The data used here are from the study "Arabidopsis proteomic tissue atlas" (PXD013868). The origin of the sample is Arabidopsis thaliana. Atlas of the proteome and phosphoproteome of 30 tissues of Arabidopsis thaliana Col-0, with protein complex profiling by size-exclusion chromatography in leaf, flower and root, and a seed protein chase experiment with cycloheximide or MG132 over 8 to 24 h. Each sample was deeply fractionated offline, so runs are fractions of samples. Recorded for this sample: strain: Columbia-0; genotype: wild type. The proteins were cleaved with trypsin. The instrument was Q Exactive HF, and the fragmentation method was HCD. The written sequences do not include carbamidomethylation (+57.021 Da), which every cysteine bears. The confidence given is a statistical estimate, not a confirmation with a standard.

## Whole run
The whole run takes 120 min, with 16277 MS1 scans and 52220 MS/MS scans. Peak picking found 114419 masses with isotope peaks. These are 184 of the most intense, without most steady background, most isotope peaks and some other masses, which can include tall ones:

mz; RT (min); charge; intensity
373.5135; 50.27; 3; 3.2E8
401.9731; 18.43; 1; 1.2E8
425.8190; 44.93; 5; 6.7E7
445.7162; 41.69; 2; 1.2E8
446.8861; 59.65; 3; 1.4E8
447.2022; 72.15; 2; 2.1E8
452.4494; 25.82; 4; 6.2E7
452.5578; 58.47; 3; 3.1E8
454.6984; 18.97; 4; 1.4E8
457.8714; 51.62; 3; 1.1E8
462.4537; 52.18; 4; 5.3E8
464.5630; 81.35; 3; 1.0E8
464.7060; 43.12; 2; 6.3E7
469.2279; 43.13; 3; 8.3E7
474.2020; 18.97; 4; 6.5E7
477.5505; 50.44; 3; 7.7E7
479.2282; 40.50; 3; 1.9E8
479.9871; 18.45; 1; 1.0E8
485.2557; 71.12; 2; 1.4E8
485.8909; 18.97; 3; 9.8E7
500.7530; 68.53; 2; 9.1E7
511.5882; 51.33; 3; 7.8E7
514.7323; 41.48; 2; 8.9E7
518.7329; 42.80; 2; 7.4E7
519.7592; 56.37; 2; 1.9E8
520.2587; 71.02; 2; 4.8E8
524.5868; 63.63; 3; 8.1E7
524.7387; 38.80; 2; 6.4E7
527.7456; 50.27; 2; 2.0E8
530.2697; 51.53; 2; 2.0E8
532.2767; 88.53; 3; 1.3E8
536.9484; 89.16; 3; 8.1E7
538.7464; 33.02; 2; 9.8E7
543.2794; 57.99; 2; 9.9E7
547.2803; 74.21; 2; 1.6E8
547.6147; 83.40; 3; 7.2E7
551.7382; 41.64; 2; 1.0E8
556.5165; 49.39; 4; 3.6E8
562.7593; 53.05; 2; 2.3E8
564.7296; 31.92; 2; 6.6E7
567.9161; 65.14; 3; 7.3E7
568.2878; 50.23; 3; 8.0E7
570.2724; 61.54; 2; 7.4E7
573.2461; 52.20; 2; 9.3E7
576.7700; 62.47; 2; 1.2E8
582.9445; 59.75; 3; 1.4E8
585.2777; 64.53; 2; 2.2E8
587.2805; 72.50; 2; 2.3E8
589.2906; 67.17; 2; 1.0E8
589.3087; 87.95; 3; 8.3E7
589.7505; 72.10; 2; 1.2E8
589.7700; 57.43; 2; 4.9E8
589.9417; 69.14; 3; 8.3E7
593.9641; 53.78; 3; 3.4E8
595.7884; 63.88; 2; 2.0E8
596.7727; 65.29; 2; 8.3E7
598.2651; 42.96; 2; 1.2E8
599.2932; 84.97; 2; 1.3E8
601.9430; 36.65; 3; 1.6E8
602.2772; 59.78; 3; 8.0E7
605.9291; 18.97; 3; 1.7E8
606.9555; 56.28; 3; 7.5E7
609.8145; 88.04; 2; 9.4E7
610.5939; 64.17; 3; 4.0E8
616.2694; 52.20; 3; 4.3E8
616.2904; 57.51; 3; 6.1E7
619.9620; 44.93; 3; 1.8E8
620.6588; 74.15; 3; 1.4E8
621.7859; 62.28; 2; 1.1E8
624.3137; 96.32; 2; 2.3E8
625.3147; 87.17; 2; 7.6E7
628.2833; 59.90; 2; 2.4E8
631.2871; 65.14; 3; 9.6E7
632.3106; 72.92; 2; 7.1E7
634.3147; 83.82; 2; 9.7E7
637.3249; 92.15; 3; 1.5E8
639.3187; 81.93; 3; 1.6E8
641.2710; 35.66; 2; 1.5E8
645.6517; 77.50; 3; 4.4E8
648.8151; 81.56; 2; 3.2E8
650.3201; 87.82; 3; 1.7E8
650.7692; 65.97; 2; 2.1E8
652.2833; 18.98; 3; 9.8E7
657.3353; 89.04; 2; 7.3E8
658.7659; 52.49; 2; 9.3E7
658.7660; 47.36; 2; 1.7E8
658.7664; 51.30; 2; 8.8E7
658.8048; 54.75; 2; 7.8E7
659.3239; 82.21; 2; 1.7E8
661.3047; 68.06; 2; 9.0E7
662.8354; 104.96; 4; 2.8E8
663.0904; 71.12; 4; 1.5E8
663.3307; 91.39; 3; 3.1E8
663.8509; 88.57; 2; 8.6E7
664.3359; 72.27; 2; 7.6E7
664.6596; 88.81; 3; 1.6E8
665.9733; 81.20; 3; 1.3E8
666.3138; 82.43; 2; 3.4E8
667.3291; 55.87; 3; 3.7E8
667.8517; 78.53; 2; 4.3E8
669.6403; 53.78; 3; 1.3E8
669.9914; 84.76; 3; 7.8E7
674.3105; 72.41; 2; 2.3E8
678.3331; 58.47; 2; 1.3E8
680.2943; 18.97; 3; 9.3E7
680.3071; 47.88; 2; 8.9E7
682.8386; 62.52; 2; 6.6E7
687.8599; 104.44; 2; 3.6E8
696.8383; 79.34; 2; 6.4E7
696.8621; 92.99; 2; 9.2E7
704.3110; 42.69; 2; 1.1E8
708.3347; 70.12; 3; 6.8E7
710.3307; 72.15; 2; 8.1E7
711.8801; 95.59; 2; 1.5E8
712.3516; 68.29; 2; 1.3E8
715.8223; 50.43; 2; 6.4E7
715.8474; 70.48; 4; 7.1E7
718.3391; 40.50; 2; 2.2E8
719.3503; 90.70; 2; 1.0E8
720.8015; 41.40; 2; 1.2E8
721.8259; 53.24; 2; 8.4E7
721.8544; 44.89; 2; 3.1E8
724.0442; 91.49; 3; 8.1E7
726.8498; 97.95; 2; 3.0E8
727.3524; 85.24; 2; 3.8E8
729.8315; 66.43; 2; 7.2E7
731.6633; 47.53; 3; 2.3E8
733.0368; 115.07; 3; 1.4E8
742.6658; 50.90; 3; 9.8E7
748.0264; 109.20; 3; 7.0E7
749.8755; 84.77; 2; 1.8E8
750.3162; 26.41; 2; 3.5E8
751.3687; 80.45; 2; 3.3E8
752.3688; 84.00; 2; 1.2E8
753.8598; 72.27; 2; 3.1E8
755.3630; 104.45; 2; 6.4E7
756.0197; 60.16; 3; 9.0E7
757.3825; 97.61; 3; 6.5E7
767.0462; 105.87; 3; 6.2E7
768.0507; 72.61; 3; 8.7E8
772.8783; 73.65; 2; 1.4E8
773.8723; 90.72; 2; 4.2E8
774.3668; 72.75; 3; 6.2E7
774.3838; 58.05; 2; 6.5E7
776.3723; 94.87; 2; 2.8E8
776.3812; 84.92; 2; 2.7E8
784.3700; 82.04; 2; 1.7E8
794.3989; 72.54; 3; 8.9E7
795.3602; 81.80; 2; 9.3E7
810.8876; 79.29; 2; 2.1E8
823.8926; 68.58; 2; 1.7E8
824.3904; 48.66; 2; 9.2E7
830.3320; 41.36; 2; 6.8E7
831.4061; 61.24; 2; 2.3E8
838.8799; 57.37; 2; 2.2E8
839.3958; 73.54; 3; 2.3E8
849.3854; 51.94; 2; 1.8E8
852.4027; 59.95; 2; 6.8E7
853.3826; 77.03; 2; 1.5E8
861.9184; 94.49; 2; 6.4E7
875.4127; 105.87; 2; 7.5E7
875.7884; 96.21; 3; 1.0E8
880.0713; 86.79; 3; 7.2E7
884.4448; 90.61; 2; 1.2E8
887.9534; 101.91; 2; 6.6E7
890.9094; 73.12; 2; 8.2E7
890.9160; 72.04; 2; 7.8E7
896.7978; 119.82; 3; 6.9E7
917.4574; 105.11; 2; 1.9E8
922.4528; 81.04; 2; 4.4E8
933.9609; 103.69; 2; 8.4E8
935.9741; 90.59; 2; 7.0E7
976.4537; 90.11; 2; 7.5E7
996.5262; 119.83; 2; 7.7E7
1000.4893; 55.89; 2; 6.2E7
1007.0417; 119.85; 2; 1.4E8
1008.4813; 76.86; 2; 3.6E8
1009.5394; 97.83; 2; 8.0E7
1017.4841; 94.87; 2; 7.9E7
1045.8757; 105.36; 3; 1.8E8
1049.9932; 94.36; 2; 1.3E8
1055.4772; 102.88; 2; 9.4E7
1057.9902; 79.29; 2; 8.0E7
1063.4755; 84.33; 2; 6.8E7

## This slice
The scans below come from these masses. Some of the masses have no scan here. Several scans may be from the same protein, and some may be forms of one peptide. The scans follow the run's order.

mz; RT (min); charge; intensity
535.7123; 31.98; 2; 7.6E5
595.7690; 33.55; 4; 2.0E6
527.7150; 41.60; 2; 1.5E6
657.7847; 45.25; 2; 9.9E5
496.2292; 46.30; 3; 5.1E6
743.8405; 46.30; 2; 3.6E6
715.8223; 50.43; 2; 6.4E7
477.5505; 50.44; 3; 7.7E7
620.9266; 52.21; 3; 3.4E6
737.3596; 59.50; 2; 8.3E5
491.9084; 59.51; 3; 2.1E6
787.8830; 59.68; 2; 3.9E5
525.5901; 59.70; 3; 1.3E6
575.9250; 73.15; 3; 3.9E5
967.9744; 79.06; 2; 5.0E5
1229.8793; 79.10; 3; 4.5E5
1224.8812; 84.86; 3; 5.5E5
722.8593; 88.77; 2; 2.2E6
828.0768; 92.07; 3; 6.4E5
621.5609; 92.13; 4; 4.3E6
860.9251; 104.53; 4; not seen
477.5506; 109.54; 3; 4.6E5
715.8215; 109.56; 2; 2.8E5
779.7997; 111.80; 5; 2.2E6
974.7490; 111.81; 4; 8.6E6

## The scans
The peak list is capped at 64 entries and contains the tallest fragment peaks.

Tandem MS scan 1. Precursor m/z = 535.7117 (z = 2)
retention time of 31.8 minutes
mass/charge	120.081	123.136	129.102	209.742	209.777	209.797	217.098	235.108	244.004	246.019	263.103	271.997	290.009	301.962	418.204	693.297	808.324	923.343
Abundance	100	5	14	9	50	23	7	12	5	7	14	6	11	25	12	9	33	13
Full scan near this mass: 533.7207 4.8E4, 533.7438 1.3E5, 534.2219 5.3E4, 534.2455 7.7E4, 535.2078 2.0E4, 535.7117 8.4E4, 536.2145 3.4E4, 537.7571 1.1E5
Peptide: FDDGW(diox)ENR, strong, 85%; else another sequence or form, very weak, 15%
Assignments: 120.081 is F immonium; 235.108 is a2; 263.103 is b2; 418.204 is y3; 693.297 is y5; 808.324 is y6; 923.343 is y7

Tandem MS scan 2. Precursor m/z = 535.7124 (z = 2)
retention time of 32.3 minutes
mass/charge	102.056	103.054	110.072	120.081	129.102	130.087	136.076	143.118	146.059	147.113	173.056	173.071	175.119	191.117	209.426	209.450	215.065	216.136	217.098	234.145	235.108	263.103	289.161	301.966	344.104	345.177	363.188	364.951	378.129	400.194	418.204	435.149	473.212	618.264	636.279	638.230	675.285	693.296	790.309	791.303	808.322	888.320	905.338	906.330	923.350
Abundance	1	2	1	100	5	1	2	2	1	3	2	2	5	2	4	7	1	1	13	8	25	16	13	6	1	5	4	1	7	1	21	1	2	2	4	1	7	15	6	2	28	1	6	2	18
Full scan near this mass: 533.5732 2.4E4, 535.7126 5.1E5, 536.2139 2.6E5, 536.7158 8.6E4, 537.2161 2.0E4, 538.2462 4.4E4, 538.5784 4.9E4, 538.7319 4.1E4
The same precursor as scan 1. The peaks in common include scan 1's b2, y3, y5, y6 and y7.
Peptide: FDDGW(diox)ENR, strong, 90%
Assignments: 102.056 is E immonium; 120.081 is F immonium; 173.056 is internal-DG; 175.119 is y1; 235.108 is a2; 263.103 is b2; 289.161 is y2; 378.129 is b3; 400.194 is y3-H2O; 418.204 is y3; 435.149 is b4; 618.264 is y4-H2O; 636.279 is y4; 675.285 is y5-H2O; 693.296 is y5; 790.309 is y6-H2O; 791.303 is y6-NH3; 808.322 is y6; 905.338 is y7-H2O; 906.330 is y7-NH3; 923.350 is y7

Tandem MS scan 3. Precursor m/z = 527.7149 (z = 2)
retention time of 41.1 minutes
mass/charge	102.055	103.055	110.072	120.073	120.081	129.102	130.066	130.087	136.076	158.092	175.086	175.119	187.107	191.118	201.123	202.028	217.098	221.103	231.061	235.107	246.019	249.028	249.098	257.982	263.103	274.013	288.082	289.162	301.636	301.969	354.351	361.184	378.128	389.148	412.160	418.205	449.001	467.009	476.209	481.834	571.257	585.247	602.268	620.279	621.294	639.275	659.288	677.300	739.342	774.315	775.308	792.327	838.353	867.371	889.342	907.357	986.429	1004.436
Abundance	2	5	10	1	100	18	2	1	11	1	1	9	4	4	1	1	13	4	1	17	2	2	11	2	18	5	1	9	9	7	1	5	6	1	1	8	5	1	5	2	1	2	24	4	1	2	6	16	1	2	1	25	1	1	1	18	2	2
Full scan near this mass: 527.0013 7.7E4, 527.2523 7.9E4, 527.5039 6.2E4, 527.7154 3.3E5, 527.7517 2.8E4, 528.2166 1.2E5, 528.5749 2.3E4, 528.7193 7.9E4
Compared with scan 1, this peptide measures about 15.99 Da lighter. Recurring here: scan 1's b2 and y3. Moved by the same mass: scan 1's y5 to 677.300, y6 to 792.327, y7 to 907.357.
Peptide: FDDGW(ox)ENR, strong, 90%
Assignments: 102.055 is E immonium; 120.081 is F immonium; 158.092 is y1-NH3; 175.119 is y1; 231.061 is internal-DD; 235.107 is a2; 263.103 is b2; 288.082 is internal-DDG; 289.162 is y2; 301.636 is y4-H2O^2; 378.128 is b3; 389.148 is internal-GW(ox)E; 418.205 is y3; 602.268 is y4-H2O; 620.279 is y4; 659.288 is y5-H2O; 677.300 is y5; 774.315 is y6-H2O; 775.308 is y6-NH3; 792.327 is y6; 889.342 is y7-H2O; 907.357 is y7

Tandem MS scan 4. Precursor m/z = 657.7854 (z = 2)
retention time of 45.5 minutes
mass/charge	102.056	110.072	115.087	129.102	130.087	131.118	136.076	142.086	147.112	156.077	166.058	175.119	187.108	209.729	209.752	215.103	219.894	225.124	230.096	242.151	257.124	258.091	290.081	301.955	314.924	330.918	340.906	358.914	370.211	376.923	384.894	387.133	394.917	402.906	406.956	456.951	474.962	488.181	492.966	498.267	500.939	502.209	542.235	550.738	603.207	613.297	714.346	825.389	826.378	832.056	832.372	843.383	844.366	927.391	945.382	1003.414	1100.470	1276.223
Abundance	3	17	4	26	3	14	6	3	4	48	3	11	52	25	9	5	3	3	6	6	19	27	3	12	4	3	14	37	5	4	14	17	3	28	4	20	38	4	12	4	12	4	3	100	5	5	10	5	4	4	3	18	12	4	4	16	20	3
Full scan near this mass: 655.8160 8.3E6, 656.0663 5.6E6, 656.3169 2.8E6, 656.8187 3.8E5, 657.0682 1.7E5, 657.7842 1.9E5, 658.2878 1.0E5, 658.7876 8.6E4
Peptide: DVPCETDQLTH, very strong, 99%
Assignments: 102.056 is E immonium; 110.072 is H immonium; 156.077 is y1; 187.108 is a2; 215.103 is b2; 230.096 is internal-PC-CO; 242.151 is internal-QL; 257.124 is y2; 258.091 is internal-PC; 290.081 is internal-CE; 370.211 is y3; 387.133 is internal-PCE; 488.181 is internal-PCET; 498.267 is y4; 502.209 is y8^2; 550.738 is y9^2; 603.207 is internal-PCETD; 613.297 is y5; 714.346 is y6; 843.383 is y7; 1003.414 is y8; 1100.470 is y9

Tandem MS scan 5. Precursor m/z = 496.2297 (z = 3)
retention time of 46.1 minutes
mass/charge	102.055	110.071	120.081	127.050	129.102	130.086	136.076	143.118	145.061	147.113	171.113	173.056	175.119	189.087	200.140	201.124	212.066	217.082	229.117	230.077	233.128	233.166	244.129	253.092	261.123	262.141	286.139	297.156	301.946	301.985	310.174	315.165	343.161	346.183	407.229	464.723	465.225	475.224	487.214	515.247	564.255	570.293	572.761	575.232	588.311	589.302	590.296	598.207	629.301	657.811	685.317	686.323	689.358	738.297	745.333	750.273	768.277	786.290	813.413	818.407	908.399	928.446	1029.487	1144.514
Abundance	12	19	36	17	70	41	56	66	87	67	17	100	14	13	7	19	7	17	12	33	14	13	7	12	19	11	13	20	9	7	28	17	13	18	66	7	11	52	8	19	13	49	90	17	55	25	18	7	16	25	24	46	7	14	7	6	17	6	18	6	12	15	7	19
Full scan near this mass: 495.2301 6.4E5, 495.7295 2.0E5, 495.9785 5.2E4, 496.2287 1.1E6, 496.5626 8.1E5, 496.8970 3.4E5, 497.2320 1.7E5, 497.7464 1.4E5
Peptide: HDETDTSLLENGR, very strong, 99%
Assignments: 102.055 is E immonium; 110.071 is H immonium; 127.050 is b2^2; 175.119 is y1; 253.092 is b2; 346.183 is y3; 475.224 is y4; 570.293 is y5-H2O; 588.311 is y5; 598.207 is b5; 768.277 is b7-H2O; 786.290 is b7

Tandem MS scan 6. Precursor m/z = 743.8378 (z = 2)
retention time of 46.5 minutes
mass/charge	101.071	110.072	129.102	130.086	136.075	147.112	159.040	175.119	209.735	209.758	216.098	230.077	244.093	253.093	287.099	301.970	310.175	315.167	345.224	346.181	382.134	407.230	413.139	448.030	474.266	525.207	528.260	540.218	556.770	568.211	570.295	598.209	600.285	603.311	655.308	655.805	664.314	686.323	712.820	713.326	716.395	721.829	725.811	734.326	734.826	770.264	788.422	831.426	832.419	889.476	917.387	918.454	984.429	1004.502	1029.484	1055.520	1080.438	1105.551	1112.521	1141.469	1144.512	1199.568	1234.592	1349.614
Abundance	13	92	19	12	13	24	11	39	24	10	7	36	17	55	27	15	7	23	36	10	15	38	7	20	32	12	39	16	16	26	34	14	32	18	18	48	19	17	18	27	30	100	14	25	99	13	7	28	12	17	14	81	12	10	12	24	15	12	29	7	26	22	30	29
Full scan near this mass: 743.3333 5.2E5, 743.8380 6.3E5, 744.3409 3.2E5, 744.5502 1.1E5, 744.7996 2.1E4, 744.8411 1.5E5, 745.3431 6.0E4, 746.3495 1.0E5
Same neutral mass as scan 5, at another charge and at about the same time. Shared peaks include scan 5's b2, b5, y1 and y3.
Peptide: HDETDTSLLENGR, strong, 90%
Assignments: 110.072 is H immonium; 175.119 is y1; 253.093 is b2; 346.181 is y3; 382.134 is b3; 570.295 is y5-H2O; 598.209 is b5; 734.826 is precursor-H2O^2; 788.422 is y7; 889.476 is y8; 1004.502 is y9; 1105.551 is y10; 1234.592 is y11; 1349.614 is y12

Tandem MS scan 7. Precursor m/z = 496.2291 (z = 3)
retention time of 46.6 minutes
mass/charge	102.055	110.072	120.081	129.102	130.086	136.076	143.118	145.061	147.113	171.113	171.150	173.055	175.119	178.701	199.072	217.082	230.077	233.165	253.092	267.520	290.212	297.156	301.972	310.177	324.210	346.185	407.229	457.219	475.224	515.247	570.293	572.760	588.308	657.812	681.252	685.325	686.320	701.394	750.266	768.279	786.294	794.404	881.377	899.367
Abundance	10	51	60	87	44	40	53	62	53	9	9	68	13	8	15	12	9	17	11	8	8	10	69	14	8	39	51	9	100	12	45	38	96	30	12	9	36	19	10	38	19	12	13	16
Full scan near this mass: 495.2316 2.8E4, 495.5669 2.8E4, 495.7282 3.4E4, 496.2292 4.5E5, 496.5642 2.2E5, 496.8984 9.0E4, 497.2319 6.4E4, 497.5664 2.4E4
Same precursor as scan 5. Recurring here: scan 5's b2, b7, y1, y3, y4 and y5.
Peptide: HDETDTSLLENGR, very strong, 99%
Assignments: 102.055 is E immonium; 110.072 is H immonium; 175.119 is y1; 253.092 is b2; 346.185 is y3; 457.219 is y4-H2O; 475.224 is y4; 570.293 is y5-H2O; 588.308 is y5; 681.252 is b6-H2O; 701.394 is y6; 768.279 is b7-H2O; 786.294 is b7; 899.367 is b8

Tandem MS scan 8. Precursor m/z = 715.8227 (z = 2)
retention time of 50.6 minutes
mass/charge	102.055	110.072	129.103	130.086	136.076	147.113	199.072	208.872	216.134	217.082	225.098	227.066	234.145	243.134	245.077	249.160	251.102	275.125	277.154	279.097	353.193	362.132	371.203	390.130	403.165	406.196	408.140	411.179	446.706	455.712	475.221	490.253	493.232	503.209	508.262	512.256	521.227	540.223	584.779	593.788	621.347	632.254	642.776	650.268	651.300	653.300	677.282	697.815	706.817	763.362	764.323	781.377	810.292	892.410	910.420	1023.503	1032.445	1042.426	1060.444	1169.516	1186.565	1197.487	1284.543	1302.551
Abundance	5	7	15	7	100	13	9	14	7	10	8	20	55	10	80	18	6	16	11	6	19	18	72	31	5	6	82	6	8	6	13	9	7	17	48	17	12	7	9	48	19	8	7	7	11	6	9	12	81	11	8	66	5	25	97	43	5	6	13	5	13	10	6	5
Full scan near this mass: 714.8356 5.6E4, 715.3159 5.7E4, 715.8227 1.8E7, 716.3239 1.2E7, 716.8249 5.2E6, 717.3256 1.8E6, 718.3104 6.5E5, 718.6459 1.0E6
Peptide: EDYLECLHHSK, very strong, 99%
Assignments: 102.055 is a1; 110.072 is H immonium; 129.103 is y1-H2O; 130.086 is y1-NH3; 136.076 is Y immonium; 147.113 is y1; 216.134 is y2-H2O; 217.082 is a2; 225.098 is internal-HS; 227.066 is b2-H2O; 234.145 is y2; 243.134 is internal-LE; 245.077 is b2; 249.160 is internal-YL-CO; 251.102 is internal-DY-CO; 275.125 is internal-HH; 277.154 is internal-YL; 279.097 is internal-DY; 353.193 is y3-H2O; 371.203 is y3; 390.130 is b3-H2O; 403.165 is internal-LEC; 406.196 is internal-YLE; 408.140 is b3; 411.179 is internal-CLH; 446.706 is y7-H2O^2; 455.712 is y7^2; 490.253 is y4-H2O; 493.232 is a4; 503.209 is b4-H2O; 508.262 is y4; 512.256 is y8^2; 521.227 is b4; 540.223 is internal-ECLH; 584.779 is y9-H2O^2; 593.788 is y9^2; 621.347 is y5; 632.254 is b5-H2O; 642.776 is b10^2; 650.268 is b5; 651.300 is y10^2; 706.817 is precursor-H2O^2; 763.362 is y6-H2O; 781.377 is y6; 810.292 is b6; 892.410 is y7-H2O; 910.420 is y7; 1023.503 is y8; 1032.445 is a8; 1042.426 is b8-H2O; 1060.444 is b8; 1186.565 is y9; 1197.487 is b9; 1284.543 is b10

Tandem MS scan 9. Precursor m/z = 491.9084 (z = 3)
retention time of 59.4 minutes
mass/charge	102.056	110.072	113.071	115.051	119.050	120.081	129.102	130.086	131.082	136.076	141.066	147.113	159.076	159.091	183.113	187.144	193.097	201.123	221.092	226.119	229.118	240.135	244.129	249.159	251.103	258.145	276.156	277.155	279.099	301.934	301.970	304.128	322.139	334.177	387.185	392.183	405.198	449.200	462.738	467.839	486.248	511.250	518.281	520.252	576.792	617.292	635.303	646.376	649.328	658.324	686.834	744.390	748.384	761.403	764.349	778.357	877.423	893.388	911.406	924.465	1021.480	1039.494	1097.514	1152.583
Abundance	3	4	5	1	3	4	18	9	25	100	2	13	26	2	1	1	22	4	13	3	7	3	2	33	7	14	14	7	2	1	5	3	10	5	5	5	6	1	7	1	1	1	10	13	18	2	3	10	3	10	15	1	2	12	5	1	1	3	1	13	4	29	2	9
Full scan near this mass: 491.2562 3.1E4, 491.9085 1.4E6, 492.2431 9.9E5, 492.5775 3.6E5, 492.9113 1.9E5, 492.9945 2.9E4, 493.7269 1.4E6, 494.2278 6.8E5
Peptide: TGYIDYDKLEEK, very strong, 99%
Assignments: 102.056 is E immonium; 129.102 is y1-H2O; 130.086 is y1-NH3; 131.082 is a2; 136.076 is Y immonium; 141.066 is b2-H2O; 147.113 is y1; 159.076 is b2; 193.097 is internal-GY-CO; 201.123 is internal-ID-CO; 221.092 is internal-GY; 229.118 is internal-ID; 244.129 is internal-DK; 249.159 is internal-YI-CO; 251.103 is internal-DY-CO; 258.145 is y2-H2O; 276.156 is y2; 277.155 is internal-YI; 279.099 is internal-DY; 304.128 is b3-H2O; 322.139 is b3; 334.177 is internal-GYI; 387.185 is y3-H2O; 392.183 is internal-YID; 405.198 is y3; 449.200 is internal-GYID; 462.738 is y7^2; 511.250 is y8-H2O^2; 518.281 is y4; 520.252 is y8^2; 576.792 is y9^2; 646.376 is y5; 658.324 is y10^2; 686.834 is y11^2; 761.403 is y6; 924.465 is y7; 1021.480 is y8-H2O; 1039.494 is y8; 1152.583 is y9

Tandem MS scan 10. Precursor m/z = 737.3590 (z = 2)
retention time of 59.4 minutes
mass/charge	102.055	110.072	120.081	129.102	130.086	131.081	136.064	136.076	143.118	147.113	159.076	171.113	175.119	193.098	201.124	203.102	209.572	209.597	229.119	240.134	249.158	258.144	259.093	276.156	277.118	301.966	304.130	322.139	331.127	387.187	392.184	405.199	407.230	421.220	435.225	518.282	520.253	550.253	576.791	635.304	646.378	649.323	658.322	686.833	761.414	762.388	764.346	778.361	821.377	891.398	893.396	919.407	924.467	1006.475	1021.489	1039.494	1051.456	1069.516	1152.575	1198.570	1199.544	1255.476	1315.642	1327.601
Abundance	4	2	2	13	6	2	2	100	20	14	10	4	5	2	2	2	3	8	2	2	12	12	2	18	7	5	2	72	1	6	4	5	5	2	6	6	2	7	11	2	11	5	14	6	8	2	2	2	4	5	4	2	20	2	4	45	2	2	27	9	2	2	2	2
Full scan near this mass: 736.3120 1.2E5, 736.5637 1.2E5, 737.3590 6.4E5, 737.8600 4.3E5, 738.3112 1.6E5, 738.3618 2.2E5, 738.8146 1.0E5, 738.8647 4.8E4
Same neutral mass as scan 9, at another charge and at about the same time. Recurring here: that scan's y6, y7, y8, y8^2, y9, y9^2, y10^2 and y11^2.
Peptide: TGYIDYDKLEEK, very strong, 99%
Assignments: 102.055 is E immonium; 129.102 is y1-H2O; 130.086 is y1-NH3; 131.081 is a2; 136.076 is Y immonium; 147.113 is y1; 159.076 is b2; 201.124 is internal-ID-CO; 229.119 is internal-ID; 258.144 is y2-H2O; 259.093 is internal-EE; 276.156 is y2; 304.130 is b3-H2O; 322.139 is b3; 387.187 is y3-H2O; 392.184 is internal-YID; 405.199 is y3; 407.230 is a4; 435.225 is b4; 518.282 is y4; 520.253 is y8^2; 550.253 is b5; 576.791 is y9^2; 646.378 is y5; 649.323 is y10-H2O^2; 658.322 is y10^2; 686.833 is y11^2; 761.414 is y6; 924.467 is y7; 1021.489 is y8-H2O; 1039.494 is y8; 1069.516 is b9; 1152.575 is y9; 1198.570 is b10; 1315.642 is y10; 1327.601 is b11

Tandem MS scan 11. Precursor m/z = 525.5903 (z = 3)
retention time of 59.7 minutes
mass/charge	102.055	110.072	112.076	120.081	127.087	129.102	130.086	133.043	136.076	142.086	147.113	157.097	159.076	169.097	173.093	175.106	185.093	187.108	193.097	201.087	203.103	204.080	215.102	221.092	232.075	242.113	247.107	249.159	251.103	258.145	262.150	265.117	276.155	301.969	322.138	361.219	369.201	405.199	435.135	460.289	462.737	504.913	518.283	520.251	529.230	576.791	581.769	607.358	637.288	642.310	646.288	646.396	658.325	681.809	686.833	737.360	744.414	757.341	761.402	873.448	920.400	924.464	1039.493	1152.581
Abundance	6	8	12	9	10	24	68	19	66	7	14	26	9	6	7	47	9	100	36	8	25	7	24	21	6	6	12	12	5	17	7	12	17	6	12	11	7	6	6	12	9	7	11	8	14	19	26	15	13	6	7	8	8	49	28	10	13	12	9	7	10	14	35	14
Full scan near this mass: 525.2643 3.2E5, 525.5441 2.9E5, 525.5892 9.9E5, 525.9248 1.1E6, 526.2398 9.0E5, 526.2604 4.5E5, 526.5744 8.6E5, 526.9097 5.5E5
Against scan 10, this peptide measures about 101.05 Da heavier. Shared peaks include scan 10's y6, y7, y8, y8^2, y9, y9^2, y10^2 and y11^2.
Peptide: TTGYIDYDKLEEK, very strong, 99%
Assignments: 102.055 is E immonium; 129.102 is y1-H2O; 130.086 is y1-NH3; 136.076 is Y immonium; 147.113 is y1; 159.076 is internal-TG; 175.106 is a2; 185.093 is b2-H2O; 193.097 is internal-GY-CO; 203.103 is b2; 221.092 is internal-GY; 242.113 is b3-H2O; 258.145 is y2-H2O; 276.155 is y2; 322.138 is internal-TGY; 405.199 is y3; 462.737 is y7^2; 518.283 is y4; 520.251 is y8^2; 576.791 is y9^2; 658.325 is y10^2; 686.833 is y11^2; 737.360 is y12^2; 761.402 is y6; 924.464 is y7; 1039.493 is y8; 1152.581 is y9

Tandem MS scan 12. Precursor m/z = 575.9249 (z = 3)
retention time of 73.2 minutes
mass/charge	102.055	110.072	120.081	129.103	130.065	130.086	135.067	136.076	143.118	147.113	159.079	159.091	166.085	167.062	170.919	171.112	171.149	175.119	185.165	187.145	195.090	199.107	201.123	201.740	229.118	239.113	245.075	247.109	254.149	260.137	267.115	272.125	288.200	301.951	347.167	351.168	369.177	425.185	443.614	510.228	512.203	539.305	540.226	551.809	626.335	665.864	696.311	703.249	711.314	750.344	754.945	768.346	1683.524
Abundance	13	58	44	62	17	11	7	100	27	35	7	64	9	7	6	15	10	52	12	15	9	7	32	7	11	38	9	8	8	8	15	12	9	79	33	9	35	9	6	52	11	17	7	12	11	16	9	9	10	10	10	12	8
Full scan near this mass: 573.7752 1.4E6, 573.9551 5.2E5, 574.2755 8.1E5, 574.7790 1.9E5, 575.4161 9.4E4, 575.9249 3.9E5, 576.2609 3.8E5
Peptide: unassigned

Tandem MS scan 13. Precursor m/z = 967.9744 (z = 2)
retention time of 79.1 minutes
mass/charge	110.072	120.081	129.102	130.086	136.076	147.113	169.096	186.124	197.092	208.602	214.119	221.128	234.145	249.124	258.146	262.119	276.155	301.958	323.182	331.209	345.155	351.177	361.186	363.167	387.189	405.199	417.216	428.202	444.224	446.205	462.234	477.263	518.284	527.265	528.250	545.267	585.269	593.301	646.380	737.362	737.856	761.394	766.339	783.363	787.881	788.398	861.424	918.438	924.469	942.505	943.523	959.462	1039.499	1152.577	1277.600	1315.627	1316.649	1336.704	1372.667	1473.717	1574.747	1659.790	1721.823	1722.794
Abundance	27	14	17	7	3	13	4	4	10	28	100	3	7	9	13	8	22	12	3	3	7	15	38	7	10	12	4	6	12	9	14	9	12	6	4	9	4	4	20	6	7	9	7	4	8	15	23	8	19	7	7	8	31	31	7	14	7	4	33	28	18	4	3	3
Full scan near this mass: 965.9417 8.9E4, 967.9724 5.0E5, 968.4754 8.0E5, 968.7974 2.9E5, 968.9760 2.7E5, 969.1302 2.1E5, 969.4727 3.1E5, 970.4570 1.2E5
Compared with scan 11, this peptide measures about 360.19 Da heavier. The peaks in common include that scan's y2, y3, y4, y6, y7, y8, y9 and y12^2.
Peptide: VNFTTGYIDYDKLEEK, very strong, 99%
Assignments: 120.081 is F immonium; 129.102 is y1-H2O; 130.086 is y1-NH3; 136.076 is Y immonium; 147.113 is y1; 186.124 is a2; 197.092 is b2-NH3; 214.119 is b2; 221.128 is internal-FT-CO; 249.124 is internal-FT; 258.146 is y2-H2O; 262.119 is internal-NF; 276.155 is y2; 345.155 is internal-NFT-H2O; 361.186 is b3; 363.167 is internal-NFT; 387.189 is y3-H2O; 405.199 is y3; 444.224 is b4-H2O; 462.234 is b4; 518.284 is y4; 545.267 is b5-H2O; 646.380 is y5; 737.362 is y12^2; 761.394 is y6; 766.339 is b7-NH3; 783.363 is b7; 787.881 is y13^2; 861.424 is y14^2; 918.438 is y15^2; 924.469 is y7; 959.462 is precursor-NH3^2; 1039.499 is y8; 1152.577 is y9; 1315.627 is y10; 1372.667 is y11; 1473.717 is y12; 1574.747 is y13; 1659.790 is b14; 1721.823 is y14

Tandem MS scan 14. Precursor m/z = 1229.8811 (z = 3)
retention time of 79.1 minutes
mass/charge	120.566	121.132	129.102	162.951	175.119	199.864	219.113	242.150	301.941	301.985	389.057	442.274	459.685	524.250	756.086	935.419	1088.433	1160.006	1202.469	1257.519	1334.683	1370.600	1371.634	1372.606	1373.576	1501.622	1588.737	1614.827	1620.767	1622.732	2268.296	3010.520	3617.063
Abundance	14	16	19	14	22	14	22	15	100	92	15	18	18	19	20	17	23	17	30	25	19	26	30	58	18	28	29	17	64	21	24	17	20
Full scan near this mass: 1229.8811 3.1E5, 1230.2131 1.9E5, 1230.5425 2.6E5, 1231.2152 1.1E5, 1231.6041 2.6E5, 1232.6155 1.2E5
Peptide: SNKPDGGDSGDQVIFAGPETNVEGLNSESNM(ox)SFDR as its M+1 isotope, strong, 85%; else another sequence or form, very weak, 15%
Assignments: 175.119 is y1; 219.113 is y3^2; 524.250 is y4; 1088.433 is y9; 1202.469 is y10; 1257.519 is b13; 1370.600 is b14; 1372.606 is y12; 1501.622 is y13; 1588.737 is b16

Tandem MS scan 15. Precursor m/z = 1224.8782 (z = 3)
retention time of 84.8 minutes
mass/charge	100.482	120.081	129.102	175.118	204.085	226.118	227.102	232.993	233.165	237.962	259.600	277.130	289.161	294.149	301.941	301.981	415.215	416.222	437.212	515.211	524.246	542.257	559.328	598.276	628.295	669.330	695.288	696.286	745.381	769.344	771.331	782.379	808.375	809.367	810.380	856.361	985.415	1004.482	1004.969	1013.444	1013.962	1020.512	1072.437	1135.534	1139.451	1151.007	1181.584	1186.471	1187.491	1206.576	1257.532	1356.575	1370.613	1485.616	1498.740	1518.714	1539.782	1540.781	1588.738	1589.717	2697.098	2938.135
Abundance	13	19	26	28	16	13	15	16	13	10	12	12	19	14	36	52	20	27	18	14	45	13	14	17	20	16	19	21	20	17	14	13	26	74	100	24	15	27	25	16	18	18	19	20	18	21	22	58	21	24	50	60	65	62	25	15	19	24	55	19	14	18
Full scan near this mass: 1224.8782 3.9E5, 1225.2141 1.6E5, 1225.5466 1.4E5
Peptide: SNKPDGGDSGDQVIFAGPETNVEGLNSESNMSFDR as its M+2 isotope, strong, 90%
Assignments: 120.081 is F immonium; 175.118 is y1; 226.118 is internal-AGP; 437.212 is y3; 524.246 is y4; 542.257 is b5; 769.344 is y6; 771.331 is b8; 856.361 is y7; 985.415 is y8; 1013.444 is y18^2; 1072.437 is y9; 1151.007 is y21^2; 1186.471 is y10; 1257.532 is b13; 1356.575 is y12; 1370.613 is b14; 1485.616 is y13; 1588.738 is b16

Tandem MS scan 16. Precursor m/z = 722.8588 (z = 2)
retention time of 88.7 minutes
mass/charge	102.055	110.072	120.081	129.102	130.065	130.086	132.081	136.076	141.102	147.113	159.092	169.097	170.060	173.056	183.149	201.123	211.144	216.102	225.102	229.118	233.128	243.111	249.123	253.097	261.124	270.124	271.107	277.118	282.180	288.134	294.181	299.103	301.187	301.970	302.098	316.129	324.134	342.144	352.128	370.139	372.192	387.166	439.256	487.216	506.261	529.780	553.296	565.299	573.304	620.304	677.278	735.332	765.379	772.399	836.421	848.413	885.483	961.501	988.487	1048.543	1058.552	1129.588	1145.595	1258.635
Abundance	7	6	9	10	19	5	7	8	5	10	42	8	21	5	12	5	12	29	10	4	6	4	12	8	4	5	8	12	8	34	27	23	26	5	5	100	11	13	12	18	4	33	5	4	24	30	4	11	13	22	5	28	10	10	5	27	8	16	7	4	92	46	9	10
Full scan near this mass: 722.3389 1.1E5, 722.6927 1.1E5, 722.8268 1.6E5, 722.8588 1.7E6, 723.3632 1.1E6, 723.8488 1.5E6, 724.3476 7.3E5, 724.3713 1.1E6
Peptide: WEAPLIDNPDFK, very strong, 99%
Assignments: 102.055 is E immonium; 120.081 is F immonium; 129.102 is y1-H2O; 130.086 is y1-NH3; 141.102 is internal-AP-CO; 147.113 is y1; 159.092 is W immonium; 169.097 is internal-AP; 183.149 is internal-PL-CO; 201.123 is internal-ID-CO; 211.144 is internal-PL; 229.118 is internal-ID; 282.180 is internal-APL; 288.134 is a2; 294.181 is y2; 316.129 is b2; 387.166 is b3; 439.256 is internal-PLID; 506.261 is y4; 529.780 is y9^2; 553.296 is internal-PLIDN; 565.299 is y10^2; 620.304 is y5; 735.332 is y6; 848.413 is y7; 961.501 is y8; 1058.552 is y9; 1129.588 is y10; 1258.635 is y11

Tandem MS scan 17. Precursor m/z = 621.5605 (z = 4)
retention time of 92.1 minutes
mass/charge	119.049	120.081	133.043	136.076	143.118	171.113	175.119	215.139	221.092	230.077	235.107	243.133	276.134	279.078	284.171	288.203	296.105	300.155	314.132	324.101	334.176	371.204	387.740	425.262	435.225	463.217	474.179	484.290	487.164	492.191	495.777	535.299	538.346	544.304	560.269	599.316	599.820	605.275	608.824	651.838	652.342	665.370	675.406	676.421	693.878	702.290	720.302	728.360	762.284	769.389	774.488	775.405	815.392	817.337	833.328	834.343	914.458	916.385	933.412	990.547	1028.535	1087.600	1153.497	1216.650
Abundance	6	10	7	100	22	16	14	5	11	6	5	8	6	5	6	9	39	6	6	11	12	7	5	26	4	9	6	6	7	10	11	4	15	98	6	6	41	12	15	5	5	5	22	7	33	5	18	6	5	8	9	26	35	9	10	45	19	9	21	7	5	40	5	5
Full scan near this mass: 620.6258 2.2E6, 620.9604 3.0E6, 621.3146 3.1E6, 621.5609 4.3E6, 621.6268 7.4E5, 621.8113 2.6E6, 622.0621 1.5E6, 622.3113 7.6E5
Peptide: CPSFLDNVYGIEPSEVHIHIR as its M+1 isotope, very strong, 98%
Assignments: 120.081 is F immonium; 133.043 is a1; 136.076 is Y immonium; 143.118 is internal-GI-CO; 171.113 is internal-GI; 175.119 is y1; 215.139 is internal-IE-CO; 221.092 is internal-YG; 230.077 is internal-DN; 235.107 is internal-SF; 243.133 is internal-IE; 288.203 is y2; 300.155 is internal-GIE; 314.132 is internal-EPS; 334.176 is internal-YGI; 387.740 is y6^2; 425.262 is y3; 463.217 is internal-SFLD; 474.179 is b4-H2O; 492.191 is b4; 495.777 is y8^2; 535.299 is y9-H2O^2; 538.346 is y4; 544.304 is y9^2; 560.269 is internal-PSFLD; 599.820 is y10-H2O^2; 605.275 is b5; 608.824 is y10^2; 665.370 is y11^2; 675.406 is y5; 693.878 is y12^2; 702.290 is b6-H2O; 720.302 is b6; 775.405 is y13^2; 834.343 is b7; 916.385 is b8-NH3; 933.412 is b8; 990.547 is y8; 1087.600 is y9; 1153.497 is b10; 1216.650 is y10

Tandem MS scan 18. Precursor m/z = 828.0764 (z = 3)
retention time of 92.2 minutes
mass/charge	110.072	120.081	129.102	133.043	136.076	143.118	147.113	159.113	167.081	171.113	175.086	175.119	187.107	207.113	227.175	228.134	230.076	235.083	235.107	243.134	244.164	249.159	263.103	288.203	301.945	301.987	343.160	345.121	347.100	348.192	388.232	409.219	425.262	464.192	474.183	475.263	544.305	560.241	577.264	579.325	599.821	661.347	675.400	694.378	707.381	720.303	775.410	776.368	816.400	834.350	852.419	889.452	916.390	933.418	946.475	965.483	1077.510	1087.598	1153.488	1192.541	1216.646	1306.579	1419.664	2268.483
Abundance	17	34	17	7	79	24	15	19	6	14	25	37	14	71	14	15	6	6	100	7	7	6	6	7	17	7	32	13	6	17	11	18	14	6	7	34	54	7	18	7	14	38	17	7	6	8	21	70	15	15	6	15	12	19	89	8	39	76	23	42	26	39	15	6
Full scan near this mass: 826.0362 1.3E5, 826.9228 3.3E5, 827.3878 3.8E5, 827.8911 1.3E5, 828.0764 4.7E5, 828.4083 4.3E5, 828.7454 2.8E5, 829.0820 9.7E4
Peptide: CPSFLDNVYGIEPSEVHIHIR, very strong, 99%
Assignments: 110.072 is H immonium; 120.081 is F immonium; 133.043 is a1; 136.076 is Y immonium; 175.119 is y1; 288.203 is y2; 343.160 is internal-LDN; 345.121 is b3; 425.262 is y3; 474.183 is b4-H2O; 544.305 is y9^2; 599.821 is y10-H2O^2; 675.400 is y5; 720.303 is b6; 775.410 is y13^2; 834.350 is b7; 916.390 is b8-NH3; 933.418 is b8; 1087.598 is y9; 1153.488 is b10; 1216.646 is y10
Likely also present: AYLNDMGIDWSNVR/2 at m/z 827.39, with 235.107 is b2; 348.192 is b3; 388.232 is y3; 475.263 is y4; 577.264 is b5; 661.347 is y5; 776.368 is y6; 889.452 is y7; 946.475 is y8; 1077.510 is y9; 1192.541 is y10; 1306.579 is y11; 1419.664 is y12

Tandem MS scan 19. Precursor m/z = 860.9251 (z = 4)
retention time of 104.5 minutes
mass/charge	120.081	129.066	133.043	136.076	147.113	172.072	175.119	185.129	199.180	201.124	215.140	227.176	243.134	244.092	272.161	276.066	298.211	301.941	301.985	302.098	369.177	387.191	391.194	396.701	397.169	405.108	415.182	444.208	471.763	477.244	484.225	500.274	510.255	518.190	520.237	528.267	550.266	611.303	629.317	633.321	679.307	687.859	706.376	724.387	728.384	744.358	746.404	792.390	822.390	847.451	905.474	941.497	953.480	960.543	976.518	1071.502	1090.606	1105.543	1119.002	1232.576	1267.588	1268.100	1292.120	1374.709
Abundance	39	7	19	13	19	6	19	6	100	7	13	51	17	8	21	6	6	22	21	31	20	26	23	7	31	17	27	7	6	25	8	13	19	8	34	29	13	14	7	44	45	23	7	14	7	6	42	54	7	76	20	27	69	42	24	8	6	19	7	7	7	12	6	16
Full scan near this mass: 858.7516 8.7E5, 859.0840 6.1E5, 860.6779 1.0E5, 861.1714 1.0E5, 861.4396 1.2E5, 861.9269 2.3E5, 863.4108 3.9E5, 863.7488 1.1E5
Peptide: LLCDELLSSSLVHQHLEQCAEAIIEM(ox)QQK as its M+2 isotope, weak, 45%; else LLCDELLSSSLVHQHLEQ(deam)CAEAIIEM(ox)QQK as its M+1 isotope, very weak, 30%; else LLCDELLSSSLVHQ(deam)HLEQCAEAIIEM(ox)QQK as its M+1 isotope, very weak, 15%
Assignments, assuming the first: 133.043 is C(cam) immonium; 147.113 is y1; 199.180 is a2; 227.176 is b2; 298.211 is internal-AII; 396.701 is y6^2; 405.108 is internal-CDE; 484.225 is b4-H2O; 518.190 is internal-LCDE; 550.266 is y4; 679.307 is y5; 744.358 is b6; 792.390 is y6; 905.474 is y7; 976.518 is y8; 1071.502 is y27^3; 1105.543 is y9; 1267.588 is b22^2; 1268.100 is b22^2+i

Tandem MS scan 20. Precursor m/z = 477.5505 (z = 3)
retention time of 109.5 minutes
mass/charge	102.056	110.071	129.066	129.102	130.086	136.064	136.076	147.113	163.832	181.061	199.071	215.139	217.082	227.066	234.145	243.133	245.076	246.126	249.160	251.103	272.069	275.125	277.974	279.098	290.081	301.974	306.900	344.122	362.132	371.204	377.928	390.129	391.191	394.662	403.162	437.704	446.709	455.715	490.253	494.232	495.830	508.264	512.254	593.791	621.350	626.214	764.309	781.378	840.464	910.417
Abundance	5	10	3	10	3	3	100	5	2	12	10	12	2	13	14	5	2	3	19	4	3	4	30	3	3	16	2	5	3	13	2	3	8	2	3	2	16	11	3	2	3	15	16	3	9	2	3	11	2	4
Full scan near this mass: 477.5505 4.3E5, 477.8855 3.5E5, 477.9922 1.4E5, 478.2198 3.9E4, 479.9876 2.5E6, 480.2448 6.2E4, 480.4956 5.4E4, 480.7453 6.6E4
Same neutral mass as scan 8, at another charge, but 59 min later. Shared peaks include that scan's y3, y4, y5, y6, y7, y7^2, y8^2 and y9^2.
Peptide: EDYLECLHHSK, very strong, 99%
Assignments: 102.056 is a1; 110.071 is H immonium; 129.102 is y1-H2O; 130.086 is y1-NH3; 136.076 is Y immonium; 147.113 is y1; 215.139 is internal-LE-CO; 217.082 is a2; 227.066 is b2-H2O; 234.145 is y2; 243.133 is internal-LE; 245.076 is b2; 246.126 is y4-NH3^2; 251.103 is internal-DY-CO; 272.069 is internal-EC-H2O; 275.125 is internal-HH; 279.098 is internal-DY; 290.081 is internal-EC; 371.204 is y3; 390.129 is b3-H2O; 391.191 is y6^2; 403.162 is internal-LEC; 446.709 is y7-H2O^2; 455.715 is y7^2; 490.253 is y4-H2O; 508.264 is y4; 512.254 is y8^2; 593.791 is y9^2; 621.350 is y5; 781.378 is y6; 910.417 is y7

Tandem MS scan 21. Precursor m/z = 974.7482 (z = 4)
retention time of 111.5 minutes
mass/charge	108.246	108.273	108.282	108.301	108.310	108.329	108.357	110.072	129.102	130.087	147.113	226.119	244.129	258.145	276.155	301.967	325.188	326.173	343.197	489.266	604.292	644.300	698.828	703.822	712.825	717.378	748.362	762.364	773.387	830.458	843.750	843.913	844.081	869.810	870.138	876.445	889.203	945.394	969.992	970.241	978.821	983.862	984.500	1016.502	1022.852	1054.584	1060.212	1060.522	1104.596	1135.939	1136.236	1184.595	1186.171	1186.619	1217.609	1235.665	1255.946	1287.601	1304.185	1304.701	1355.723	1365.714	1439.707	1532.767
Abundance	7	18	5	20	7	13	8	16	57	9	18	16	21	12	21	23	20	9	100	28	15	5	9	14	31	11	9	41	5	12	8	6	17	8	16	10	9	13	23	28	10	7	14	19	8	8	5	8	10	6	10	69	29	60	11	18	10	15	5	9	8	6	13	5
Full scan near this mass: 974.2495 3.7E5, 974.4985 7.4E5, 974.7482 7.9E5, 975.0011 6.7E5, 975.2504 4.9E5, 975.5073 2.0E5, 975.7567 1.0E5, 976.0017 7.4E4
Peptide: KDVPCETDQLTHVYTFILRPDATYSILIDNVEK as its M+2 isotope, strong, 90%
Assignments: 110.072 is H immonium; 129.102 is y1-H2O; 130.087 is y1-NH3; 147.113 is y1; 226.119 is b2-H2O; 244.129 is b2; 258.145 is y2-H2O; 276.155 is y2; 325.188 is b3-H2O; 326.173 is b3-NH3; 343.197 is b3; 489.266 is y4; 604.292 is y5; 644.300 is b11^2; 703.822 is b12-H2O^2; 712.825 is b12^2; 717.378 is y6; 762.364 is b13^2; 830.458 is y7; 843.750 is b21^3; 844.081 is b21^3+i; 869.810 is y22^3; 870.138 is y22^3+i; 945.394 is b8; 969.992 is precursor-NH3^4; 970.241 is precursor-NH3^4+i; 983.862 is y25^3; 1104.596 is y19^2; 1184.595 is y30^3; 1217.609 is y31^3; 1235.665 is y21^2; 1255.946 is y32^3; 1287.601 is b11; 1304.185 is y22^2; 1365.714 is y12; 1532.767 is b26^2

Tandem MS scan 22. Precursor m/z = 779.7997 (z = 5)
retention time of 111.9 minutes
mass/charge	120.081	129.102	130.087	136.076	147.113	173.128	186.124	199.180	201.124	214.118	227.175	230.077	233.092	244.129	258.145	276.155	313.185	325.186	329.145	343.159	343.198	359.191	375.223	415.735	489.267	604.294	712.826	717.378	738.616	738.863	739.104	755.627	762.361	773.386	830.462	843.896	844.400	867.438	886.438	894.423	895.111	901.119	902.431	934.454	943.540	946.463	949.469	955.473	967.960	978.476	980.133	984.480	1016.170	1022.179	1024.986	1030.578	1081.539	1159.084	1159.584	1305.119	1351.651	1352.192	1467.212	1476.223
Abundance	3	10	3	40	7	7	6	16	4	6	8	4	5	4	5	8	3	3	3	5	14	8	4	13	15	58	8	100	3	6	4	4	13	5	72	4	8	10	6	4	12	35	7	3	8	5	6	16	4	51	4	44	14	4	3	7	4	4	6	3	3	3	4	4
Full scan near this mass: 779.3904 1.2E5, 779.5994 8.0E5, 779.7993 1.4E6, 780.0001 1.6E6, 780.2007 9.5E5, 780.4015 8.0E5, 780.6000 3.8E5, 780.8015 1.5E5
Peptide: KDVPCETDQLTHVYTFILRPDATYSILIDNVEK as its M+1 isotope, very strong, 99%
Assignments: 120.081 is F immonium; 129.102 is y1-H2O; 130.087 is y1-NH3; 136.076 is Y immonium; 147.113 is y1; 173.128 is internal-SI-CO; 186.124 is internal-NV-CO; 199.180 is internal-IL-CO; 201.124 is internal-SI; 214.118 is internal-NV; 227.175 is internal-IL; 230.077 is internal-DN; 244.129 is b2; 258.145 is y2-H2O; 276.155 is y2; 325.186 is b3-H2O; 329.145 is internal-DNV; 343.159 is internal-IDN; 343.198 is b3; 359.191 is y6^2; 375.223 is y3; 415.735 is y7^2; 489.267 is y4; 604.294 is y5; 712.826 is b12^2; 717.378 is y6; 762.361 is b13^2; 830.462 is y7; 843.896 is b14^2; 844.400 is b14^2+i; 867.438 is b22^3; 894.423 is b15^2; 901.119 is b23^3; 943.540 is y8; 955.473 is b24^3; 967.960 is b16^2; 984.480 is b25^3; 1022.179 is b26^3; 1030.578 is y9; 1159.084 is b19^2; 1159.584 is b19^2+i; 1467.212 is b25-H2O^2; 1476.223 is b25^2

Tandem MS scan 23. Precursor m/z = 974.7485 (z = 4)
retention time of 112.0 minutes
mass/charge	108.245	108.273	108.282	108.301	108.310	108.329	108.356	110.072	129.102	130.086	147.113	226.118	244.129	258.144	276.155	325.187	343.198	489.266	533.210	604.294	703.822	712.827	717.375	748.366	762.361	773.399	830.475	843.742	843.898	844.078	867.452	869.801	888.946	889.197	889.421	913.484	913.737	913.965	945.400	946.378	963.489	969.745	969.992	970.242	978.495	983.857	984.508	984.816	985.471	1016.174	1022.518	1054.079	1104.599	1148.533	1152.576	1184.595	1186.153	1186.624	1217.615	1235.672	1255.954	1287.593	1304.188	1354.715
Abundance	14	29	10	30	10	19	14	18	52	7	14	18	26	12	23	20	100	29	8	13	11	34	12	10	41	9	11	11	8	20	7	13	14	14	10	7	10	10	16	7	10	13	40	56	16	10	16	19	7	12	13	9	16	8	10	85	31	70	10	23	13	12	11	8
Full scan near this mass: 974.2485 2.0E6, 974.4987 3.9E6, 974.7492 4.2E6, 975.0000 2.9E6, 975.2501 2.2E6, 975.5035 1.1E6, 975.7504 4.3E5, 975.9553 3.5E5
Peptide: KDVPCETDQLTHVYTFILRPDATYSILIDNVEK as its M+2 isotope, very strong, 99%
Assignments: 110.072 is H immonium; 129.102 is y1-H2O; 130.086 is y1-NH3; 147.113 is y1; 226.118 is b2-H2O; 244.129 is b2; 258.144 is y2-H2O; 276.155 is y2; 325.187 is b3-H2O; 343.198 is b3; 489.266 is y4; 604.294 is y5; 703.822 is b12-H2O^2; 712.827 is b12^2; 717.375 is y6; 762.361 is b13^2; 830.475 is y7; 843.742 is b21^3; 843.898 is b14^2; 844.078 is b21^3+i; 867.452 is y15^2; 869.801 is y22^3; 945.400 is b8; 969.745 is precursor-H2O^4; 969.992 is precursor-NH3^4; 970.242 is precursor-NH3^4+i; 983.857 is y25^3; 1054.079 is y18^2; 1104.599 is y19^2; 1184.595 is y30^3; 1217.615 is y31^3; 1235.672 is y21^2; 1255.954 is y32^3; 1287.593 is b11; 1304.188 is y22^2; 1354.715 is y23^2

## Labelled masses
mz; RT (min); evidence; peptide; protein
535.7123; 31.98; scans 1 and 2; FDDGW(diox)ENR; CRT2
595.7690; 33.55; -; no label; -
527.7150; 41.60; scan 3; FDDGW(ox)ENR; CRT2
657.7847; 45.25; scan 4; DVPCETDQLTH; CRT2
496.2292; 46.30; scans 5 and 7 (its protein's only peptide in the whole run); HDETDTSLLENGR; IPK2b (rests on one peptide)
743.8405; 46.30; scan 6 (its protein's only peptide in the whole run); HDETDTSLLENGR; IPK2b (rests on one peptide)
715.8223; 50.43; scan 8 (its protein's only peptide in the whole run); EDYLECLHHSK; At2g47690 (or a close relative) (rests on one peptide)
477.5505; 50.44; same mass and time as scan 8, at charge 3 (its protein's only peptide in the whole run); EDYLECLHHSK; At2g47690 (or a close relative) (rests on one peptide)
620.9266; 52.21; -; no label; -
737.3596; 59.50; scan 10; TGYIDYDKLEEK; SHM4 (or a close relative)
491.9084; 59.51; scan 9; TGYIDYDKLEEK; SHM4 (or a close relative)
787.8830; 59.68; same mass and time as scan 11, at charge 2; TTGYIDYDKLEEK; SHM4
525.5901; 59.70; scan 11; TTGYIDYDKLEEK; SHM4
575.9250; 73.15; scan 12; no label; -
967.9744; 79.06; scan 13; VNFTTGYIDYDKLEEK; SHM4
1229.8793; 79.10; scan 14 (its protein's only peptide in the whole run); SNKPDGGDSGDQVIFAGPETNVEGLNSESNM(ox)SFDR as its M+1 isotope; MBD9 (rests on one peptide)
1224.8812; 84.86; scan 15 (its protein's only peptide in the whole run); SNKPDGGDSGDQVIFAGPETNVEGLNSESNMSFDR as its M+2 isotope; MBD9 (rests on one peptide)
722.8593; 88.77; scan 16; WEAPLIDNPDFK; CRT2
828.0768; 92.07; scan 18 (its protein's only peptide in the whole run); CPSFLDNVYGIEPSEVHIHIR; LPAT5 (rests on one peptide)
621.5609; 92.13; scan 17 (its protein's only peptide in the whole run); CPSFLDNVYGIEPSEVHIHIR as its M+1 isotope; LPAT5 (rests on one peptide)
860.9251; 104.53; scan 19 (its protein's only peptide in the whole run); LLCDELLSSSLVHQHLEQCAEAIIEM(ox)QQK as its M+2 isotope (uncertain); MBD9 (rests on one peptide)
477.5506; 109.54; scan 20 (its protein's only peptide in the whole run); EDYLECLHHSK; At2g47690 (or a close relative) (rests on one peptide)
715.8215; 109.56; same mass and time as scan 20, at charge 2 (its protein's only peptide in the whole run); EDYLECLHHSK; At2g47690 (or a close relative) (rests on one peptide)
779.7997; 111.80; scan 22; KDVPCETDQLTHVYTFILRPDATYSILIDNVEK as its M+1 isotope; CRT2
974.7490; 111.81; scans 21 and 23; KDVPCETDQLTHVYTFILRPDATYSILIDNVEK as its M+2 isotope; CRT2

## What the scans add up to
- Scans 1, 2, 3, 4, 16, 21, 22 and 23: 4 peptides of Calreticulin-2 (CRT2, Q38858). These scans cover residues 30-37, 162-194 and 293-304 of its 424 residues.
- Scans 9, 10, 11 and 13: 3 peptides of Serine hydroxymethyltransferase 4 (SHM4, O23254). These scans cover residues 161-176 of its 471 residues. 1 of the peptides could also come from a close relative.
- Scans 14, 15 and 19: 2 peptides of Methyl-CpG-binding domain-containing protein 9 (MBD9, Q9SGH2). These scans cover residues 1397-1425 and 1941-1975 of its 2176 residues.